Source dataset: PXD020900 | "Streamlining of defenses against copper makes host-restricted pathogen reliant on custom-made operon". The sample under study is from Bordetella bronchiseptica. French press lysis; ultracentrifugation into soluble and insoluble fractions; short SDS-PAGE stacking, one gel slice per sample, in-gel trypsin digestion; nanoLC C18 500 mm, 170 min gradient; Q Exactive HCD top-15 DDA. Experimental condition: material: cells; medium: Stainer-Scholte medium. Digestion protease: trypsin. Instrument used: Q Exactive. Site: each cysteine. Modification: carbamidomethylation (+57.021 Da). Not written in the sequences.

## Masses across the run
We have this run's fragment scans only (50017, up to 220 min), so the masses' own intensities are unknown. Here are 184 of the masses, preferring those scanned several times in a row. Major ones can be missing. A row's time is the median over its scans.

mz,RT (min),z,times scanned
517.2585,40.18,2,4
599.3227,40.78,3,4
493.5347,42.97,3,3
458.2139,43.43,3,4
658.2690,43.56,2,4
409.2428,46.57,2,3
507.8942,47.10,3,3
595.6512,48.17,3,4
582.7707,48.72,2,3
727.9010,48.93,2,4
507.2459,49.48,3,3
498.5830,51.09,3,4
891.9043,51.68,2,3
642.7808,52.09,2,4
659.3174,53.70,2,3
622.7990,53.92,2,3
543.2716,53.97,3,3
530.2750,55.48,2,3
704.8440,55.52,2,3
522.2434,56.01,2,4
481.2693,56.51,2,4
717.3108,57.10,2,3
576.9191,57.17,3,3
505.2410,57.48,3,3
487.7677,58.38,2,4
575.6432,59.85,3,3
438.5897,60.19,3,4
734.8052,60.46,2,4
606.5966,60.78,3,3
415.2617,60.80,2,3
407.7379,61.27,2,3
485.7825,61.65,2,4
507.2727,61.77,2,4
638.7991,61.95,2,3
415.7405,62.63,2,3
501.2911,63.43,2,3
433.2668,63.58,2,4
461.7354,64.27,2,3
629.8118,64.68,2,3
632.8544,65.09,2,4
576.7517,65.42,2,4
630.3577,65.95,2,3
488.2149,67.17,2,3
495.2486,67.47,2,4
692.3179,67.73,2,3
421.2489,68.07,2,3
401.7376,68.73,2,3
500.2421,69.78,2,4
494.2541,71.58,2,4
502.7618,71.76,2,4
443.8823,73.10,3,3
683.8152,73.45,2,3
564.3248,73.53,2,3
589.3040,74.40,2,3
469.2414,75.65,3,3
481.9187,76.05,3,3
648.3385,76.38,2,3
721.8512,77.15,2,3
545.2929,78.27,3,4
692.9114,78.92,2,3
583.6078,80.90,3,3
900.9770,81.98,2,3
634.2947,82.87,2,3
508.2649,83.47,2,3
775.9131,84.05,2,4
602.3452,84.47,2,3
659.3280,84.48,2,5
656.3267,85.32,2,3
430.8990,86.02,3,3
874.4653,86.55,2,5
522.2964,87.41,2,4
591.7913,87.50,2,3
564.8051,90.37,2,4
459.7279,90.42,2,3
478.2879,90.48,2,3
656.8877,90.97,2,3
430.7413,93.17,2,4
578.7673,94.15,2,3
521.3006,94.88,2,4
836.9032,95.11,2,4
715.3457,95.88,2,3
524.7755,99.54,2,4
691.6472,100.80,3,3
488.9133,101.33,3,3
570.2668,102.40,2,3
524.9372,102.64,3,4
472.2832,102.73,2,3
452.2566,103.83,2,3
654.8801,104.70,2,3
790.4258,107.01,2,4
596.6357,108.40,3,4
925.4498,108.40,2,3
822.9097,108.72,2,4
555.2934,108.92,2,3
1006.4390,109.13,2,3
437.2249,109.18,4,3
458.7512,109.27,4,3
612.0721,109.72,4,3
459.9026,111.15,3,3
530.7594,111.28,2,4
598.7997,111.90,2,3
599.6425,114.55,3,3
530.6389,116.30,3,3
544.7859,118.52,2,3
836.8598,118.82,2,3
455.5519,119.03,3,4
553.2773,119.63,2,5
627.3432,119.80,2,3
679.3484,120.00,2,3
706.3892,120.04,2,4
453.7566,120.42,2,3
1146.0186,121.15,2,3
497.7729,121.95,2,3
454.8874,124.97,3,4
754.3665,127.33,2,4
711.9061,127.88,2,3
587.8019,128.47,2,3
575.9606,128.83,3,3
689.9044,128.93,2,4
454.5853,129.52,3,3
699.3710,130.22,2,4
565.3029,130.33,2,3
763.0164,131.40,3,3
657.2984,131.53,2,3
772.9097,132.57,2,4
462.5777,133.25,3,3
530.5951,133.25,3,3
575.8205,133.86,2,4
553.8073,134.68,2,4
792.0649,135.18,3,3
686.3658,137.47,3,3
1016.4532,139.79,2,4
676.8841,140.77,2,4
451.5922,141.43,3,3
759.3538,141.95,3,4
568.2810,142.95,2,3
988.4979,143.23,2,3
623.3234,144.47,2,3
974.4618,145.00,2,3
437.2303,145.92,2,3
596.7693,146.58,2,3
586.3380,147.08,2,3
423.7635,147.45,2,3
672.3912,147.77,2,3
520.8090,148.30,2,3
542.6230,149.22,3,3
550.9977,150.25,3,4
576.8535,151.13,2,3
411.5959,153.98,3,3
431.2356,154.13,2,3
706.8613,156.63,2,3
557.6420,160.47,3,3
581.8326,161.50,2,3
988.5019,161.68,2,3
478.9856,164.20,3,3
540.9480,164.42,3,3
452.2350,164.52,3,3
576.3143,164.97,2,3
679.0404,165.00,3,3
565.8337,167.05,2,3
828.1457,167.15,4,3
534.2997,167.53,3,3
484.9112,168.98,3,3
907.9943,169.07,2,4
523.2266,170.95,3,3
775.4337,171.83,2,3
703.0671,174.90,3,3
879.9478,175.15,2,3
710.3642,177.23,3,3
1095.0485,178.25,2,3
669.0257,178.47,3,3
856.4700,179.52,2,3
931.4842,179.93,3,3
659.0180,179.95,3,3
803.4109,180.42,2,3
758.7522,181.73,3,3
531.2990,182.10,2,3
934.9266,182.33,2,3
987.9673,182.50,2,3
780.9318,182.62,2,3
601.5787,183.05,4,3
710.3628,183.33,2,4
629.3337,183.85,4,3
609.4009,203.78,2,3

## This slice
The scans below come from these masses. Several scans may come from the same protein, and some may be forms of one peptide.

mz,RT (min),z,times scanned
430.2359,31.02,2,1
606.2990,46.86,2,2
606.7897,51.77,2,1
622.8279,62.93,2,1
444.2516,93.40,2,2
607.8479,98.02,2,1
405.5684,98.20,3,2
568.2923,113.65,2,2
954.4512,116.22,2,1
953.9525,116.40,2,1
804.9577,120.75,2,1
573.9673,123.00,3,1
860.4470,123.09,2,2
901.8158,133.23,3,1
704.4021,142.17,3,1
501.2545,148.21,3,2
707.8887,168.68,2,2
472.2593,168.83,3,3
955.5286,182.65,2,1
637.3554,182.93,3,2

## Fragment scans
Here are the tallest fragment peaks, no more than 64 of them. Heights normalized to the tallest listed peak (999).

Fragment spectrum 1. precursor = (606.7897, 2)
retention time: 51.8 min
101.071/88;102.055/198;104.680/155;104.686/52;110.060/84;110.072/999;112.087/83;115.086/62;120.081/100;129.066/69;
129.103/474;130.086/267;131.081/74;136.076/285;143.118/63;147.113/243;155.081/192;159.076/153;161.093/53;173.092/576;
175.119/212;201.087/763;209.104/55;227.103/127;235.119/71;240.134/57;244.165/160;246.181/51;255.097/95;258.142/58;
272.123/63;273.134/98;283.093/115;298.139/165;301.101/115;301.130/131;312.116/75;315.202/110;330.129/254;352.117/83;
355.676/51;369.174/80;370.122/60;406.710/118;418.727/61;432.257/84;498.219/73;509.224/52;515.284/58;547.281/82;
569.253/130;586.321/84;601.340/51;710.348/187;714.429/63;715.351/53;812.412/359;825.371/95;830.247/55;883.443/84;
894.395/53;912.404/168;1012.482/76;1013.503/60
Assignments: 201.087 (b2); 173.092 (a2); 129.103 (y1-H2O); 812.412 (y8); 130.086 (y1-NH3); 330.129 (b3); 147.113 (y1); 102.055 (immonium E); 298.139 (Q[Deamidated]AP internal); 244.165 (y2); 569.253 (PEAAEA internal); 406.710 (y8++); 315.202 (y3); 586.321 (y6); 883.443 (y9); 369.174 (APEA internal); 1012.482 (y10); 312.116 (b3-H2O); 498.219 (b5); 272.123 (EAA internal); 515.284 (y5)
Assignment: AEQ[Deamidated]APEAAEAPK [secure]

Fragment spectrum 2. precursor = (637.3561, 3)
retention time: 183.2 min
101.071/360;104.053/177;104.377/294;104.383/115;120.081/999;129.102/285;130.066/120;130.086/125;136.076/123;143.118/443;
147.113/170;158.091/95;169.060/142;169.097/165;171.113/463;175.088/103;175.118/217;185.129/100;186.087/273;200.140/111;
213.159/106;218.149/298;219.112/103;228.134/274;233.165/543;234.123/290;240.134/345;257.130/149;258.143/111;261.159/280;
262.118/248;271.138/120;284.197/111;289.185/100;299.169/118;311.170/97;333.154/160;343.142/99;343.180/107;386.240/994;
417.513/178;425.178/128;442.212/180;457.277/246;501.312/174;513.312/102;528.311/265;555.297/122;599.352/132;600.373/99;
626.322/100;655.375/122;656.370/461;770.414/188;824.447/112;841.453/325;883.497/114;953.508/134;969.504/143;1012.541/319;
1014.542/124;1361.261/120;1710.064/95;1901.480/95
Assignments: 386.240 (y4); 171.113 (b2); 656.370 (y8); 143.118 (a2); 101.071 (immonium Q); 240.134 (AAP internal); 841.453 (y10); 218.149 (y2); 129.102 (y1-H2O); 528.311 (y6); 457.277 (y5); 442.212 (b5-H2O); 104.053 (immonium M); 147.113 (y1); 969.504 (y11); 599.352 (y7); 130.086 (y1-NH3); 271.138 (GAAA internal); 200.140 (y2-H2O); 258.143 (GTV internal); 284.197 (VIA internal); 289.185 (y3); 311.170 (AAAP internal)
Assignment: VAMGTVIAVVQGQGAAAPAAK [secure]

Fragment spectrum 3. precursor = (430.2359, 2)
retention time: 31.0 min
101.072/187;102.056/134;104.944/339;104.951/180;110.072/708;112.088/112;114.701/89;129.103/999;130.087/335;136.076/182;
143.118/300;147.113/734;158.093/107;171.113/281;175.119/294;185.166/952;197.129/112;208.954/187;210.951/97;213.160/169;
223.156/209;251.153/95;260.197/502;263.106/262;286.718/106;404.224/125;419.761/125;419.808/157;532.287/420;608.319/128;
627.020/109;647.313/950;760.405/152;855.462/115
Assignments: 185.166 (a2); 647.313 (y7); 532.287 (y6); 175.119 (y1); 213.160 (b2); 760.405 (y8); 404.224 (y4); 112.088 (immonium R-NH3); 158.093 (y1-NH3)
Assignment: VIDGASAAR [secure]

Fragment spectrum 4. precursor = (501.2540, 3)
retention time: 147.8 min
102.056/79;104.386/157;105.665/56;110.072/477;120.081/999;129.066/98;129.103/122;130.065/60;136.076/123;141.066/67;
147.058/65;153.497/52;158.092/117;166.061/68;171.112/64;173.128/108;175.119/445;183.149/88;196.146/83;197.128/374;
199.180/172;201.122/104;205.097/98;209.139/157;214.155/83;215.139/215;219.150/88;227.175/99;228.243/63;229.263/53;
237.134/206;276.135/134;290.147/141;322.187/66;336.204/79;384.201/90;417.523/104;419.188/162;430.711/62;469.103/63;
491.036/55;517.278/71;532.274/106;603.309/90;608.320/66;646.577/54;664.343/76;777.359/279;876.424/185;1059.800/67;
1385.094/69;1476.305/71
Assignments: no assignments
Assignment: none found

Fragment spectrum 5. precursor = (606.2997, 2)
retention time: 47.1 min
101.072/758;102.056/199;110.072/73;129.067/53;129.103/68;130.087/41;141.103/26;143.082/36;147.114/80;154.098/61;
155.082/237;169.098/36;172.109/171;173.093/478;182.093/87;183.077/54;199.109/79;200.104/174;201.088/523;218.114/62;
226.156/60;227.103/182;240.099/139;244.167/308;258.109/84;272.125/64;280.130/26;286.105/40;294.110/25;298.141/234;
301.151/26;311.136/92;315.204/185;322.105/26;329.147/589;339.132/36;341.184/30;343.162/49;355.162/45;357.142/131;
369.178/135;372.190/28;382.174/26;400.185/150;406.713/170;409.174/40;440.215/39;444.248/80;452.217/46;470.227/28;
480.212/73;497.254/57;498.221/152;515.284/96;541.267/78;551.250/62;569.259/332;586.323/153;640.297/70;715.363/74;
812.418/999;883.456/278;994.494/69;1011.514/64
Compared with scan 1, the neutral mass is about 0.98 Da lighter. Shared peaks include that scan's y1, y2, y3, y5, y6, y8, y8++ and y9. Moved by the same mass: scan 1's b3 to 329.147, y10 to 1011.514.
Assignments: 812.418 (y8); 101.072 (immonium Q); 329.147 (b3); 201.088 (b2); 173.093 (a2); 569.259 (PEAAEA internal); 244.167 (y2); 883.456 (y9); 298.141 (APE internal); 102.056 (immonium E); 315.204 (y3); 227.103 (PE internal); 200.104 (QA internal); 172.109 (QA-CO internal); 406.713 (y8++); 586.323 (y6); 498.221 (PEAAE internal); 400.185 (b4); 240.099 (EQ-H2O internal); 369.178 (APEA internal); 515.284 (y5); 311.136 (b3-H2O); 258.109 (EQ internal); 147.114 (y1); 444.248 (y4); 199.109 (PE-CO internal); 715.363 (y7); 480.212 (b5-NH3); 994.494 (y10-NH3); 129.103 (y1-H2O); 272.125 (EAA internal); 1011.514 (y10); 226.156 (y2-H2O); 497.254 (y10-H2O++); 183.077 (b2-H2O); 343.162 (AAEA internal); 130.087 (y1-NH3); 143.082 (AA internal); 169.098 (AP internal); 372.190 (a4); 301.151 (a3); 280.130 (APE-H2O internal); 141.103 (AP-CO internal); 382.174 (b4-H2O)
Assignment: AEQAPEAAEAPK [secure]

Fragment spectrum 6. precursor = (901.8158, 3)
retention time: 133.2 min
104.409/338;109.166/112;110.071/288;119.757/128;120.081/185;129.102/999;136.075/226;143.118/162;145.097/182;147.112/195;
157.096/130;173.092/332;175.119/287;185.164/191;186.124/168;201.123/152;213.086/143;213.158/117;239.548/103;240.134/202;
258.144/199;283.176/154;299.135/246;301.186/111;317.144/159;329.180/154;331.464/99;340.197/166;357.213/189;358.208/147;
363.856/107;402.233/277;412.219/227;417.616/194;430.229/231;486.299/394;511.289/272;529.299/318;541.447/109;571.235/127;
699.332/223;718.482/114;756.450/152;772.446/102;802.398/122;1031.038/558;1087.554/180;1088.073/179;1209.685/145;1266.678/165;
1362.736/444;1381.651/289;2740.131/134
Assignments: no assignments
Assignment: no peptide assigned

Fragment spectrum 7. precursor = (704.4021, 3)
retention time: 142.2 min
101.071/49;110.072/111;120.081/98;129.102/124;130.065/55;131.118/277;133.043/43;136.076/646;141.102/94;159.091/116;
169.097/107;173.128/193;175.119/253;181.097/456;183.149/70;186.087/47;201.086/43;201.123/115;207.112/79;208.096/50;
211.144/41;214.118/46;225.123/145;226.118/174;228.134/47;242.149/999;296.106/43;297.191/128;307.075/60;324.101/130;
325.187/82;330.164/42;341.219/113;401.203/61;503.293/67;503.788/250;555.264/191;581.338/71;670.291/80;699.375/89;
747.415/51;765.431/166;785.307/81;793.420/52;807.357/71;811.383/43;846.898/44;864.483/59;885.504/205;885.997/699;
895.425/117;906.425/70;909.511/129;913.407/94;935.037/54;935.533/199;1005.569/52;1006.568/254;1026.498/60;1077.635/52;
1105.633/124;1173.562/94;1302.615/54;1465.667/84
Assignments: no assignments
Assignment: none found
Seems to contain ions of: YCPAGVYEFIKDDHGADR (3+), giving 175.119 (y1); 324.101 (b2); 555.264 (y5); 670.291 (y6); 913.407 (y8); 1026.498 (y9); 1173.562 (y10); 1302.615 (y11); 1465.667 (y12)

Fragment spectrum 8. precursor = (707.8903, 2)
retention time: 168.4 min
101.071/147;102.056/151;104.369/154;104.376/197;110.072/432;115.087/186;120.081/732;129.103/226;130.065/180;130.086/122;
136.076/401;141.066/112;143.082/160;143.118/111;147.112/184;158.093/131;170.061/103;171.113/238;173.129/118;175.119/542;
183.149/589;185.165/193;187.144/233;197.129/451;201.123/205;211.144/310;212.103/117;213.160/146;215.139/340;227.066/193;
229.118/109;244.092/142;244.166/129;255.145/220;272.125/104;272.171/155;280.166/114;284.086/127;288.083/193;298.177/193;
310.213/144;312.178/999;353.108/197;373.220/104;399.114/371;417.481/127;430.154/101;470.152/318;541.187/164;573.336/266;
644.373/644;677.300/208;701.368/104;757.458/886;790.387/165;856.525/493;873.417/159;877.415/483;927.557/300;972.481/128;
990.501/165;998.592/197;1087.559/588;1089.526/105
Assignments: 312.178 (y2); 1087.559 (y9); 175.119 (y1); 877.415 (y7); 197.129 (b2-H2O); 110.072 (immonium H); 136.076 (immonium Y); 215.139 (b2); 187.144 (a2); 677.300 (y5); 298.177 (PLS internal); 790.387 (y6); 990.501 (y8); 310.213 (b3-H2O); 158.093 (y1-NH3); 280.166 (PLS-H2O internal)
Assignment: LTLPLSLSYDHR [secure]
Probably mixed in: EDGDAAVIASLTPR (2+), giving 272.171 (y2); 373.220 (y3); 573.336 (y5); 644.373 (y6); 757.458 (y7); 856.525 (y8); 927.557 (y9)

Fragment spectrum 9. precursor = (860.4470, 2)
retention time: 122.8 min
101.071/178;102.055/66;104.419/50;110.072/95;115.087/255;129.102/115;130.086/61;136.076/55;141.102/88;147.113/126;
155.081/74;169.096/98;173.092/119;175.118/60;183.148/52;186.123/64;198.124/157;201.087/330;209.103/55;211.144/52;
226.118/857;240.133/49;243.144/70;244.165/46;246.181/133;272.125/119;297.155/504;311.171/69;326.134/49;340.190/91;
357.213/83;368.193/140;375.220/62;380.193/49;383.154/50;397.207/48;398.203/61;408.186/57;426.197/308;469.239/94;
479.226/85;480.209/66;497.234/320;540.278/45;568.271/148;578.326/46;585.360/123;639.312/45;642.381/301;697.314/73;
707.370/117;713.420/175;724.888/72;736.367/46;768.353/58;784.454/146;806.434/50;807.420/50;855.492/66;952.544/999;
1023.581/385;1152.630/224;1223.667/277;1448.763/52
Assignments: 952.544 (y10); 226.118 (PQ internal); 297.155 (APQ internal); 1023.581 (y11); 201.087 (b2); 497.234 (b5); 426.197 (EAPQ internal); 642.381 (y6); 1223.667 (y13); 1152.630 (y12); 101.071 (immonium Q); 713.420 (y7); 198.124 (PQ-CO internal); 568.271 (b6); 784.454 (y8); 368.193 (APQA internal); 246.181 (y2); 147.113 (y1); 585.360 (y5); 173.092 (a2); 272.125 (b3); 129.102 (y1-H2O); 169.096 (AP internal); 469.239 (a5); 141.102 (AP-CO internal); 479.226 (b5-H2O); 357.213 (y3-H2O); 155.081 (GP internal); 697.314 (b7); 724.888 (y15++); 311.171 (APAA internal); 855.492 (y9); 102.055 (immonium E); 480.209 (b5-NH3); 375.220 (y3); 130.086 (y1-NH3); 768.353 (b8); 1448.763 (y15); 211.144 (PI internal); 183.148 (PI-CO internal); 240.133 (APA internal); 397.207 (GPIE internal); 540.278 (a6)
Assignment: AEAPQAEAPAAAGPIEVK [secure]

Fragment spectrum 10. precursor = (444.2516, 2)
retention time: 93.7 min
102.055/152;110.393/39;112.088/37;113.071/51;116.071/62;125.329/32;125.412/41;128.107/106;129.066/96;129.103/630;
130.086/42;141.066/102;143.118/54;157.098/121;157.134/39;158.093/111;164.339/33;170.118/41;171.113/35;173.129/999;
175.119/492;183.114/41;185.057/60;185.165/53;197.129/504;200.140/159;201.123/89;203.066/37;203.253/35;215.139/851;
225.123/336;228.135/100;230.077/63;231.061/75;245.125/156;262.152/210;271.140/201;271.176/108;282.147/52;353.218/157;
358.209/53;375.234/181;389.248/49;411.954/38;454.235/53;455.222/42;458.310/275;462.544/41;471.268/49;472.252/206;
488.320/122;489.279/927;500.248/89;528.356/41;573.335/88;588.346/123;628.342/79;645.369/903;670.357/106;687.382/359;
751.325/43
Assignments: 173.129 (LS-CO internal); 489.279 (y4); 645.369 (y6); 215.139 (a2); 129.103 (GV-CO internal); 175.119 (y1); 225.123 (b2-H2O); 262.152 (y2); 472.252 (y4-NH3); 271.140 (GVN internal); 375.234 (y3); 200.140 (NL-CO internal); 245.125 (y2-NH3); 102.055 (a1); 588.346 (y5); 157.098 (GV internal); 158.093 (y1-NH3); 228.135 (NL internal); 201.123 (LS internal); 628.342 (y6-NH3); 143.118 (LG-CO internal); 358.209 (y3-NH3); 282.147 (b3-H2O); 471.268 (y4-H2O); 183.114 (LS-H2O internal); 112.088 (immonium R-NH3); 171.113 (LG internal)
Assignment: ELGVNLSR [secure]

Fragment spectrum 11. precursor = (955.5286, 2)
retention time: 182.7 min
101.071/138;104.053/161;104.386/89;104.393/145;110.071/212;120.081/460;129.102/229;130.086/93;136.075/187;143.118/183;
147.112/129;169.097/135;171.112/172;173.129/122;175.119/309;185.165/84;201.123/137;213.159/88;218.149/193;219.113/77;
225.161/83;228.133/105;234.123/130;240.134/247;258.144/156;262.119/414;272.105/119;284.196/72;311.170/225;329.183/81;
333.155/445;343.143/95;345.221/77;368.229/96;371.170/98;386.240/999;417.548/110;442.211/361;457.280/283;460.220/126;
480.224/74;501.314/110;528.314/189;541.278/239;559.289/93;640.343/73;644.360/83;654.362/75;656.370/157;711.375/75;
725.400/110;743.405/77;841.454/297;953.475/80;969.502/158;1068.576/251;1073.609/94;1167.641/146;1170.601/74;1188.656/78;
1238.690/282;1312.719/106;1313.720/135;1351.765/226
The same neutral mass as scan 2, in a different charge state. Shared peaks include scan 2's y1, y2, y4, y5, y6, y8, y10 and y11.
Assignments: 386.240 (y4); 442.211 (b5-H2O); 841.454 (y10); 457.280 (y5); 1238.690 (y14); 1068.576 (y12); 240.134 (AAP internal); 541.278 (b6-H2O); 129.102 (y1-H2O); 1351.765 (y15); 311.170 (AAAP internal); 218.149 (y2); 528.314 (y6); 143.118 (a2); 171.112 (b2); 104.053 (immonium M); 969.502 (y11); 656.370 (y8); 258.144 (GTV internal); 1167.641 (y13); 101.071 (immonium Q); 201.123 (y2-NH3); 169.097 (AP internal); 147.112 (y1); 460.220 (b5); 725.400 (b8-H2O); 228.133 (VQ internal); 368.229 (y4-H2O); 130.086 (y1-NH3); 559.289 (b6); 213.159 (VI internal); 185.165 (VI-CO internal); 743.405 (b8); 654.362 (b7-H2O); 284.196 (VIA internal)
Assignment: VAMGTVIAVVQGQGAAAPAAK [secure]

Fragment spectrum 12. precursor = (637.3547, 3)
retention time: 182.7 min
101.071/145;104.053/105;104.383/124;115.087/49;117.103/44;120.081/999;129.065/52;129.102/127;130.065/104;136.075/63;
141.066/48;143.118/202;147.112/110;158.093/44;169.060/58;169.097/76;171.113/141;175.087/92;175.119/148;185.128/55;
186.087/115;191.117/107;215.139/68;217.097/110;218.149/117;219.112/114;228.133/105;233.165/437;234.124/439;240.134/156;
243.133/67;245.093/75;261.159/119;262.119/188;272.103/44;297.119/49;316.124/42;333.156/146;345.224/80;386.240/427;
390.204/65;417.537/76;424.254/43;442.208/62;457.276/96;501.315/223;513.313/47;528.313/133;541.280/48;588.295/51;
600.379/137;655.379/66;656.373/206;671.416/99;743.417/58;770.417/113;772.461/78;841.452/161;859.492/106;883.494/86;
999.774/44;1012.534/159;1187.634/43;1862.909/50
Same neutral mass as scan 11, in a different charge state and at about the same time. Shared peaks include scan 11's b8, y1, y2, y4, y5, y6, y8 and y10.
Assignments: 386.240 (y4); 656.373 (y8); 143.118 (a2); 841.452 (y10); 240.134 (AAP internal); 101.071 (immonium Q); 171.113 (b2); 528.313 (y6); 129.102 (y1-H2O); 218.149 (y2); 147.112 (y1); 104.053 (immonium M); 457.276 (y5); 442.208 (b5-H2O); 743.417 (b8); 541.280 (b6-H2O)
Assignment: VAMGTVIAVVQGQGAAAPAAK [probable]

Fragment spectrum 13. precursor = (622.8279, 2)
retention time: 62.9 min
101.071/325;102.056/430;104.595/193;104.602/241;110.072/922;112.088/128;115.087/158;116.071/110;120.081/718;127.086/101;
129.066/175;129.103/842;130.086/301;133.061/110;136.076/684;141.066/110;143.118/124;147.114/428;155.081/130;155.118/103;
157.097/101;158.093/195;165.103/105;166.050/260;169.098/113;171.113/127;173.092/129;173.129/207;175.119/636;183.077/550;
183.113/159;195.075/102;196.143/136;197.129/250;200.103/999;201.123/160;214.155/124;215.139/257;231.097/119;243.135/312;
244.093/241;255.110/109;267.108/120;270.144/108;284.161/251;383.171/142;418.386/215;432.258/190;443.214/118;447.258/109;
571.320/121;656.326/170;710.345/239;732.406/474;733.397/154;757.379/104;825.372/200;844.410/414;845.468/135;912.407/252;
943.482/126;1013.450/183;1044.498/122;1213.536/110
Assignments: 110.072 (immonium H); 175.119 (y1); 844.410 (y8); 284.161 (b3-H2O); 173.129 (a2); 158.093 (y1-NH3); 656.326 (y6); 201.123 (b2); 183.113 (b2-H2O); 112.088 (immonium R-NH3); 943.482 (y9); 443.214 (y3); 757.379 (y7)
Assignment: ISTVSTGGVHMR [probable]

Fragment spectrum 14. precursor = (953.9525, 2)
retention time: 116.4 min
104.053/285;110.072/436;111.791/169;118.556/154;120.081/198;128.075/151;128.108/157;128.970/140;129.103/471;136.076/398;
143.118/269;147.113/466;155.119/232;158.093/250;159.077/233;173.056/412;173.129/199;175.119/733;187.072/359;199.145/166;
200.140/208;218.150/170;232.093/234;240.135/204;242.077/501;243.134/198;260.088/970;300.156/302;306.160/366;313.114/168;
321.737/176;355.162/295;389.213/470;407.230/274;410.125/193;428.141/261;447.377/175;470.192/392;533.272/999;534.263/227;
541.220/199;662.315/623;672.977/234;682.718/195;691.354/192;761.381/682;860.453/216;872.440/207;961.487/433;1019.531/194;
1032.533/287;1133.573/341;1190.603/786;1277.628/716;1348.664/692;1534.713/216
Assignments: 533.272 (y6); 260.088 (b3); 1190.603 (y13); 1277.628 (y14); 1348.664 (y15); 761.381 (y8); 662.315 (y7); 242.077 (b3-H2O); 129.103 (y1-H2O); 389.213 (y4); 147.113 (y1); 961.487 (y10); 173.056 (b2); 470.192 (b5-H2O); 187.072 (DA internal); 1133.573 (y12); 300.156 (IDA internal); 355.162 (b4-H2O); 1032.533 (y11); 232.093 (a3); 159.077 (AS internal); 1534.713 (y17); 860.453 (y9); 200.140 (y2-H2O); 541.220 (b6-H2O); 218.150 (y2); 199.145 (VV internal)
Assignment: DGSIDAASGTATVVEGSGNAK [secure]

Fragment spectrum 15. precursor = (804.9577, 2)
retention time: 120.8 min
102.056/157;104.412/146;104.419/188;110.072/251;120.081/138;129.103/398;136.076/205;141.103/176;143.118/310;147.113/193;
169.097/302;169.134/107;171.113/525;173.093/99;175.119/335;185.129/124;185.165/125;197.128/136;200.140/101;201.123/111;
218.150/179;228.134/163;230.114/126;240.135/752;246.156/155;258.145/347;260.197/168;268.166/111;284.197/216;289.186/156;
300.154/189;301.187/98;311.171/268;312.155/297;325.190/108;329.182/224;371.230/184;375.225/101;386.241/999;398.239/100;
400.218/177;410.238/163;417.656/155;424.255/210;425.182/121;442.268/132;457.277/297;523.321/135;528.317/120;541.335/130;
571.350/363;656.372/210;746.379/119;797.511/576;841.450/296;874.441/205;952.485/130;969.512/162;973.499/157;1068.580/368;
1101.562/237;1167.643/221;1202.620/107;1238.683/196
Relative to scan 12, the neutral mass is about 301.14 Da lighter. The peaks in common include scan 12's y1, y2, y4, y5, y6, y8 and y10. Shifted by that mass: scan 12's b8 to 442.268 (b5 here).
Assignments: 386.241 (y4); 240.135 (b3-H2O); 129.103 (y1-H2O); 1068.580 (y12); 258.145 (b3); 457.277 (y5); 841.450 (y10); 311.171 (AAAP internal); 1167.643 (y13); 284.197 (VIA internal); 424.255 (b5-H2O); 656.372 (y8); 1238.683 (y14); 147.113 (y1); 371.230 (b4); 218.150 (y2); 969.512 (y11); 289.186 (y3); 523.321 (b6-H2O); 442.268 (b5); 952.485 (y11-NH3); 541.335 (b6); 528.317 (y6); 201.123 (y2-NH3); 200.140 (y2-H2O); 398.239 (AVVQ internal)
Assignment: GTVIAVVQGQGAAAPAAK [secure]

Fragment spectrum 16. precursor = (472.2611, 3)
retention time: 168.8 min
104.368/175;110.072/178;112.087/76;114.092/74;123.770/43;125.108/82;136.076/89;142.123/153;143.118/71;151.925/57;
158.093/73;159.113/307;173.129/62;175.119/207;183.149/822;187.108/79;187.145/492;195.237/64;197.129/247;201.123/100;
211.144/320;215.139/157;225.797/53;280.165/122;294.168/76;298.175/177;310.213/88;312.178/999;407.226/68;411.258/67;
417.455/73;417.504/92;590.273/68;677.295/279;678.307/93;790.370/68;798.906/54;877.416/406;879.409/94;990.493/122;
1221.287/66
The same neutral mass as scan 8, at another charge and at about the same time. Shared peaks include scan 8's b2, y1, y2, y5, y6, y7 and y8.
Assignments: 312.178 (y2); 183.149 (LP-CO internal); 187.145 (a2); 877.416 (y7); 211.144 (LP internal); 677.295 (y5); 197.129 (b2-H2O); 175.119 (y1); 110.072 (immonium H); 298.175 (PLS internal); 215.139 (b2); 280.165 (PLS-H2O internal); 990.493 (y8); 201.123 (LS internal); 136.076 (immonium Y); 310.213 (b3-H2O); 112.087 (immonium R-NH3); 294.168 (y2-H2O); 158.093 (y1-NH3); 790.370 (y6); 590.273 (y4); 411.258 (LPLS internal); 173.129 (LS-CO internal)
Assignment: LTLPLSLSYDHR [secure]

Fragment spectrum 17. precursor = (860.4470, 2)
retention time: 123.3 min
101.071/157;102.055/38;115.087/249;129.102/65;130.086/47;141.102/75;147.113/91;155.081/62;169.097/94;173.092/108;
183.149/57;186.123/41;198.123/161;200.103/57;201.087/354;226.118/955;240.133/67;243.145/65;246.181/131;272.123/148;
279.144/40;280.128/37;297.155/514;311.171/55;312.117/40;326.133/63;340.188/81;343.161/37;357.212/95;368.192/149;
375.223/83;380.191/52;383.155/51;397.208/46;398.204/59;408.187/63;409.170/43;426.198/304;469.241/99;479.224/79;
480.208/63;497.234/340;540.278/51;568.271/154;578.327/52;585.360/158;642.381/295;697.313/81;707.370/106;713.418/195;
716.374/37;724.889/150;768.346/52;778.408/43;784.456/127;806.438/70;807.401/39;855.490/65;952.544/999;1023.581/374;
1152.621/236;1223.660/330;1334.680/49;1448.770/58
The same precursor as scan 9. Recurring here: scan 9's y8, y9, y10, y11, y12, y13, y15 and y15++.
Assignments: 952.544 (y10); 226.118 (PQ internal); 297.155 (APQ internal); 1023.581 (y11); 201.087 (b2); 497.234 (b5); 1223.660 (y13); 426.198 (EAPQ internal); 642.381 (y6); 1152.621 (y12); 713.418 (y7); 198.123 (PQ-CO internal); 585.360 (y5); 101.071 (immonium Q); 568.271 (b6); 724.889 (y15++); 368.192 (APQA internal); 272.123 (b3); 246.181 (y2); 784.456 (y8); 173.092 (a2); 469.241 (a5); 357.212 (y3-H2O); 169.097 (AP internal); 147.113 (y1); 375.223 (y3); 340.188 (PIE internal); 697.313 (b7); 479.224 (b5-H2O); 141.102 (AP-CO internal); 240.133 (APA internal); 855.490 (y9); 129.102 (y1-H2O); 480.208 (b5-NH3); 155.081 (GP internal); 1448.770 (y15); 200.103 (QA internal); 311.171 (APAA internal); 768.346 (b8); 540.278 (a6); 1334.680 (y14-NH3); 130.086 (y1-NH3); 397.208 (GPIE internal); 102.055 (immonium E); 716.374 (y15-NH3++)
Assignment: AEAPQAEAPAAAGPIEVK [secure]

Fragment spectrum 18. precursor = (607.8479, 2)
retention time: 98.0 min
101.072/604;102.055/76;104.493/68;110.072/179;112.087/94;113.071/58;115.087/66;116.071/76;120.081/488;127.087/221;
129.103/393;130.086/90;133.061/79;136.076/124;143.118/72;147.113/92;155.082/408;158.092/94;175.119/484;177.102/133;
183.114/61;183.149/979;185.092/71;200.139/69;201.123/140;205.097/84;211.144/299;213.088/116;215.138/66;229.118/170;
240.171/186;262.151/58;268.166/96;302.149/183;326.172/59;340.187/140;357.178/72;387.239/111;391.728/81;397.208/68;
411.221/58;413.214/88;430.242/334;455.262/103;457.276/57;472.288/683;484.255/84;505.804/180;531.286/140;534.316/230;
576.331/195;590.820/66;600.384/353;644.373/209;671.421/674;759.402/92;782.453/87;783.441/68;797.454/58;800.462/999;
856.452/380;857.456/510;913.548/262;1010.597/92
Assignments: 800.462 (y7); 183.149 (PI-CO internal); 472.288 (y4); 671.421 (y6); 120.081 (immonium F); 175.119 (y1); 155.082 (GP internal); 600.384 (y5); 211.144 (PI internal); 913.548 (y8); 534.316 (y10++); 127.087 (GP-CO internal); 302.149 (b3); 505.804 (y9++); 201.123 (LS internal); 340.187 (PIE internal); 177.102 (a2); 455.262 (y4-NH3); 268.166 (GPI internal); 158.092 (y1-NH3); 112.087 (immonium R-NH3); 1010.597 (y9); 782.453 (y7-H2O); 205.097 (b2); 391.728 (y7-H2O++); 102.055 (immonium E); 200.139 (AK internal); 397.208 (GPIE internal); 783.441 (y7-NH3); 183.114 (LS-H2O internal); 262.151 (y2); 411.221 (PIEA internal); 457.276 (y8++)
Assignment: FGPIEAKPLSR [secure]
Probably mixed in: LDQPDLTPSAR (2+), giving 229.118 (b2); 357.178 (b3); 430.242 (y4); 531.286 (y5); 644.373 (y6); 759.402 (y7); 856.452 (y8)

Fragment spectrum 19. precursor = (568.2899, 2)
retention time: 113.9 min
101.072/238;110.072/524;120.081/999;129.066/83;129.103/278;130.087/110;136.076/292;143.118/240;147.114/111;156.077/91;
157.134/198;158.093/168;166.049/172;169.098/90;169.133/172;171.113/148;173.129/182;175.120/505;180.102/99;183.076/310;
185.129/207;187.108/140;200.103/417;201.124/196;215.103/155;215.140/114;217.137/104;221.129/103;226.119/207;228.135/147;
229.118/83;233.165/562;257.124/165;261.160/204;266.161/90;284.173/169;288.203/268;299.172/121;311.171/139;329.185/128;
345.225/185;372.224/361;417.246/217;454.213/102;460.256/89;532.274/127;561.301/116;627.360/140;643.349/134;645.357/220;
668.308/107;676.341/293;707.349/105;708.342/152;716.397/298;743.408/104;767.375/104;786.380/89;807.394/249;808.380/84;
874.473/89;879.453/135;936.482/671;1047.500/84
Assignments: 936.482 (y8); 175.120 (y1); 200.103 (b2); 183.076 (b2-NH3); 716.397 (y6); 136.076 (immonium Y); 288.203 (y2); 101.072 (immonium Q); 645.357 (y5); 417.246 (y3); 158.093 (y1-NH3); 257.124 (b3); 879.453 (y7); 532.274 (y4); 1047.500 (y9-NH3)
Assignment: AQGYALDELR [secure]

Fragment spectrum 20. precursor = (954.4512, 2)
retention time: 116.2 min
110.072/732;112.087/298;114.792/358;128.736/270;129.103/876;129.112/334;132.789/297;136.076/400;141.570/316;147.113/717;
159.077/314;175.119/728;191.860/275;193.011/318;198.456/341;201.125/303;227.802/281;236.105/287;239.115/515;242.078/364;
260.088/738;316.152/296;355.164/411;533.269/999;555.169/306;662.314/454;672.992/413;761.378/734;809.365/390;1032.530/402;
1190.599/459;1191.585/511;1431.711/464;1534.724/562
Assignments: 533.269 (y6); 129.103 (y1-H2O); 260.088 (b3); 761.378 (y8); 147.113 (y1); 1534.724 (y17); 1190.599 (y13); 662.314 (y7); 355.164 (b4-H2O); 1032.530 (y11); 242.078 (b3-H2O); 201.125 (y2-NH3); 316.152 (SID internal)
Assignment: DGSIDAASGTATVVEGSGNAK at M+1 [probable]

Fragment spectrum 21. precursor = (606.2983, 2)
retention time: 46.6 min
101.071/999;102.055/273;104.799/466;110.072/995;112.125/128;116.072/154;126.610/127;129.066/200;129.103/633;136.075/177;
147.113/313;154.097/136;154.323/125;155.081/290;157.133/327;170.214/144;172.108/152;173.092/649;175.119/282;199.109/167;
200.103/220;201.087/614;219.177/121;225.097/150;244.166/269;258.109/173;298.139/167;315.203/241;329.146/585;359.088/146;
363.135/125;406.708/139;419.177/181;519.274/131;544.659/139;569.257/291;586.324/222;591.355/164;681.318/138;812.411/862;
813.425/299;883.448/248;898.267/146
Same precursor as scan 5. Shared peaks include scan 5's b3, y1, y2, y3, y6, y8, y8++ and y9.
Assignments: 101.071 (immonium Q); 812.411 (y8); 173.092 (a2); 129.103 (y1-H2O); 201.087 (b2); 329.146 (b3); 147.113 (y1); 569.257 (PEAAEA internal); 102.055 (immonium E); 244.166 (y2); 883.448 (y9); 315.203 (y3); 586.324 (y6); 298.139 (APE internal); 406.708 (y8++)
Assignment: AEQAPEAAEAPK [secure]

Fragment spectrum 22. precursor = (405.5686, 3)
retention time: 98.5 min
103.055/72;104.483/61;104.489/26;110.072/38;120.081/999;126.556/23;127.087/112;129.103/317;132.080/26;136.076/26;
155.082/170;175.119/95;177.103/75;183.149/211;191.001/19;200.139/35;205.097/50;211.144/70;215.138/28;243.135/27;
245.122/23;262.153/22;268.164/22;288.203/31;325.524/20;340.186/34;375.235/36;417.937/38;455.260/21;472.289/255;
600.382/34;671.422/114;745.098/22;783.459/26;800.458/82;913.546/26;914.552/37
The same neutral mass as scan 18, in a different charge state and at about the same time. Recurring here: scan 18's b2, y1, y2, y4, y5, y6, y7 and y8.
Assignments: 120.081 (immonium F); 472.289 (y4); 183.149 (PI-CO internal); 155.082 (GP internal); 671.422 (y6); 127.087 (GP-CO internal); 175.119 (y1); 800.458 (y7); 177.103 (a2); 211.144 (PI internal); 205.097 (b2); 375.235 (y3); 200.139 (AK internal); 600.382 (y5); 340.186 (PIE internal); 215.138 (IE-CO internal); 243.135 (IE internal); 913.546 (y8); 245.122 (y2-NH3); 262.153 (y2); 268.164 (GPI internal); 455.260 (y4-NH3)
Assignment: FGPIEAKPLSR [secure]

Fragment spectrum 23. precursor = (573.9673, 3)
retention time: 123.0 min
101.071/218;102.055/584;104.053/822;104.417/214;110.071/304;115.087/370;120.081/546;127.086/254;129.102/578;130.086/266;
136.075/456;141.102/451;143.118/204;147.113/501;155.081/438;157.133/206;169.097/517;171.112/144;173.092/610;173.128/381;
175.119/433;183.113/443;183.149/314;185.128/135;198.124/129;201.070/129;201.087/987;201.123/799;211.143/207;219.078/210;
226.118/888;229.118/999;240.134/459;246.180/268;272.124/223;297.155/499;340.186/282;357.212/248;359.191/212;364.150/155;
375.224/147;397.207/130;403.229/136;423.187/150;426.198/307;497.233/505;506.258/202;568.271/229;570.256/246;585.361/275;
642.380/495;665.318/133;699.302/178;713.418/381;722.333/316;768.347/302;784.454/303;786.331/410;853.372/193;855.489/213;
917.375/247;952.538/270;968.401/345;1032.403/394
The same neutral mass as scan 9, at another charge and at about the same time. The peaks in common include that scan's y2, y3, y5, y6, y7, y8, y9 and y10.
Assignments: 201.087 (b2); 226.118 (AGP internal); 173.092 (a2); 102.055 (immonium E); 129.102 (y1-H2O); 497.233 (b5); 147.113 (y1); 297.155 (APQ internal); 642.380 (y6); 240.134 (APA internal); 713.418 (y7); 426.198 (EAPQ internal); 784.454 (y8); 768.347 (b8); 340.186 (PIE internal); 585.361 (y5); 952.538 (y10); 246.180 (y2); 130.086 (y1-NH3); 357.212 (y7++); 568.271 (b6); 272.124 (b3); 101.071 (immonium Q); 855.489 (y9); 375.224 (y3); 397.207 (GPIE internal)
Assignment: AEAPQAEAPAAAGPIEVK [secure]
Probably mixed in: IDMSEFM[Oxidation]EK (2+), giving 229.118 (b2); 423.187 (y3); 570.256 (y4); 699.302 (y5); 786.331 (y6); 917.375 (y7); 1032.403 (y8)

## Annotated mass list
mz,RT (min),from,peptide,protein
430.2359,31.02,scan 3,VIDGASAAR,aceF
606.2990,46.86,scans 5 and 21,AEQAPEAAEAPK,aceF
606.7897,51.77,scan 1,AEQ[Deamidated]APEAAEAPK,aceF
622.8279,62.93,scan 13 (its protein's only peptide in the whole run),ISTVSTGGVHMR,Cupin domain protein (A0ABR4R7Q9) (rests on one peptide)
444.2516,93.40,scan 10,ELGVNLSR,aceF
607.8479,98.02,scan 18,FGPIEAKPLSR,aceF
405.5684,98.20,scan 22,FGPIEAKPLSR,aceF
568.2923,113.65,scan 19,AQGYALDELR,Outer membrane lipoprotein Blc (A0ABR4RLI9)
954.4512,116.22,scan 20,DGSIDAASGTATVVEGSGNAK at M+1,Outer membrane lipoprotein Blc (A0ABR4RLI9)
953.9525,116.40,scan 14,DGSIDAASGTATVVEGSGNAK,Outer membrane lipoprotein Blc (A0ABR4RLI9)
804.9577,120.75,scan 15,GTVIAVVQGQGAAAPAAK,aceF
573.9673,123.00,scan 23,AEAPQAEAPAAAGPIEVK,aceF
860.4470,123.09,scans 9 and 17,AEAPQAEAPAAAGPIEVK,aceF
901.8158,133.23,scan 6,unassigned,-
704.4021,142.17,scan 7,unassigned,-
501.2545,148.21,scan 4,unassigned,-
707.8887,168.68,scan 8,LTLPLSLSYDHR,aceF
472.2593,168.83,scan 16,LTLPLSLSYDHR,aceF
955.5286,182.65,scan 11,VAMGTVIAVVQGQGAAAPAAK,aceF
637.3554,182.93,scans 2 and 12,VAMGTVIAVVQGQGAAAPAAK,aceF

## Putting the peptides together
- Scans 1, 2, 3, 5, 8, 9, 10, 11, 12, 15, 16, 17, 18, 21, 22 and 23: 8 peptides of Acetyltransferase component of pyruvate dehydrogenase complex (aceF, A0ABR4REV1). These scans cover residues 89-100, 106-123, 183-203, 266-273, 326-336 and 518-538 of its 555 residues.
- Scans 14, 19 and 20: 2 peptides of Outer membrane lipoprotein Blc (L490_4386, A0ABR4RLI9). These scans cover residues 79-99 and 157-166 of its 172 residues.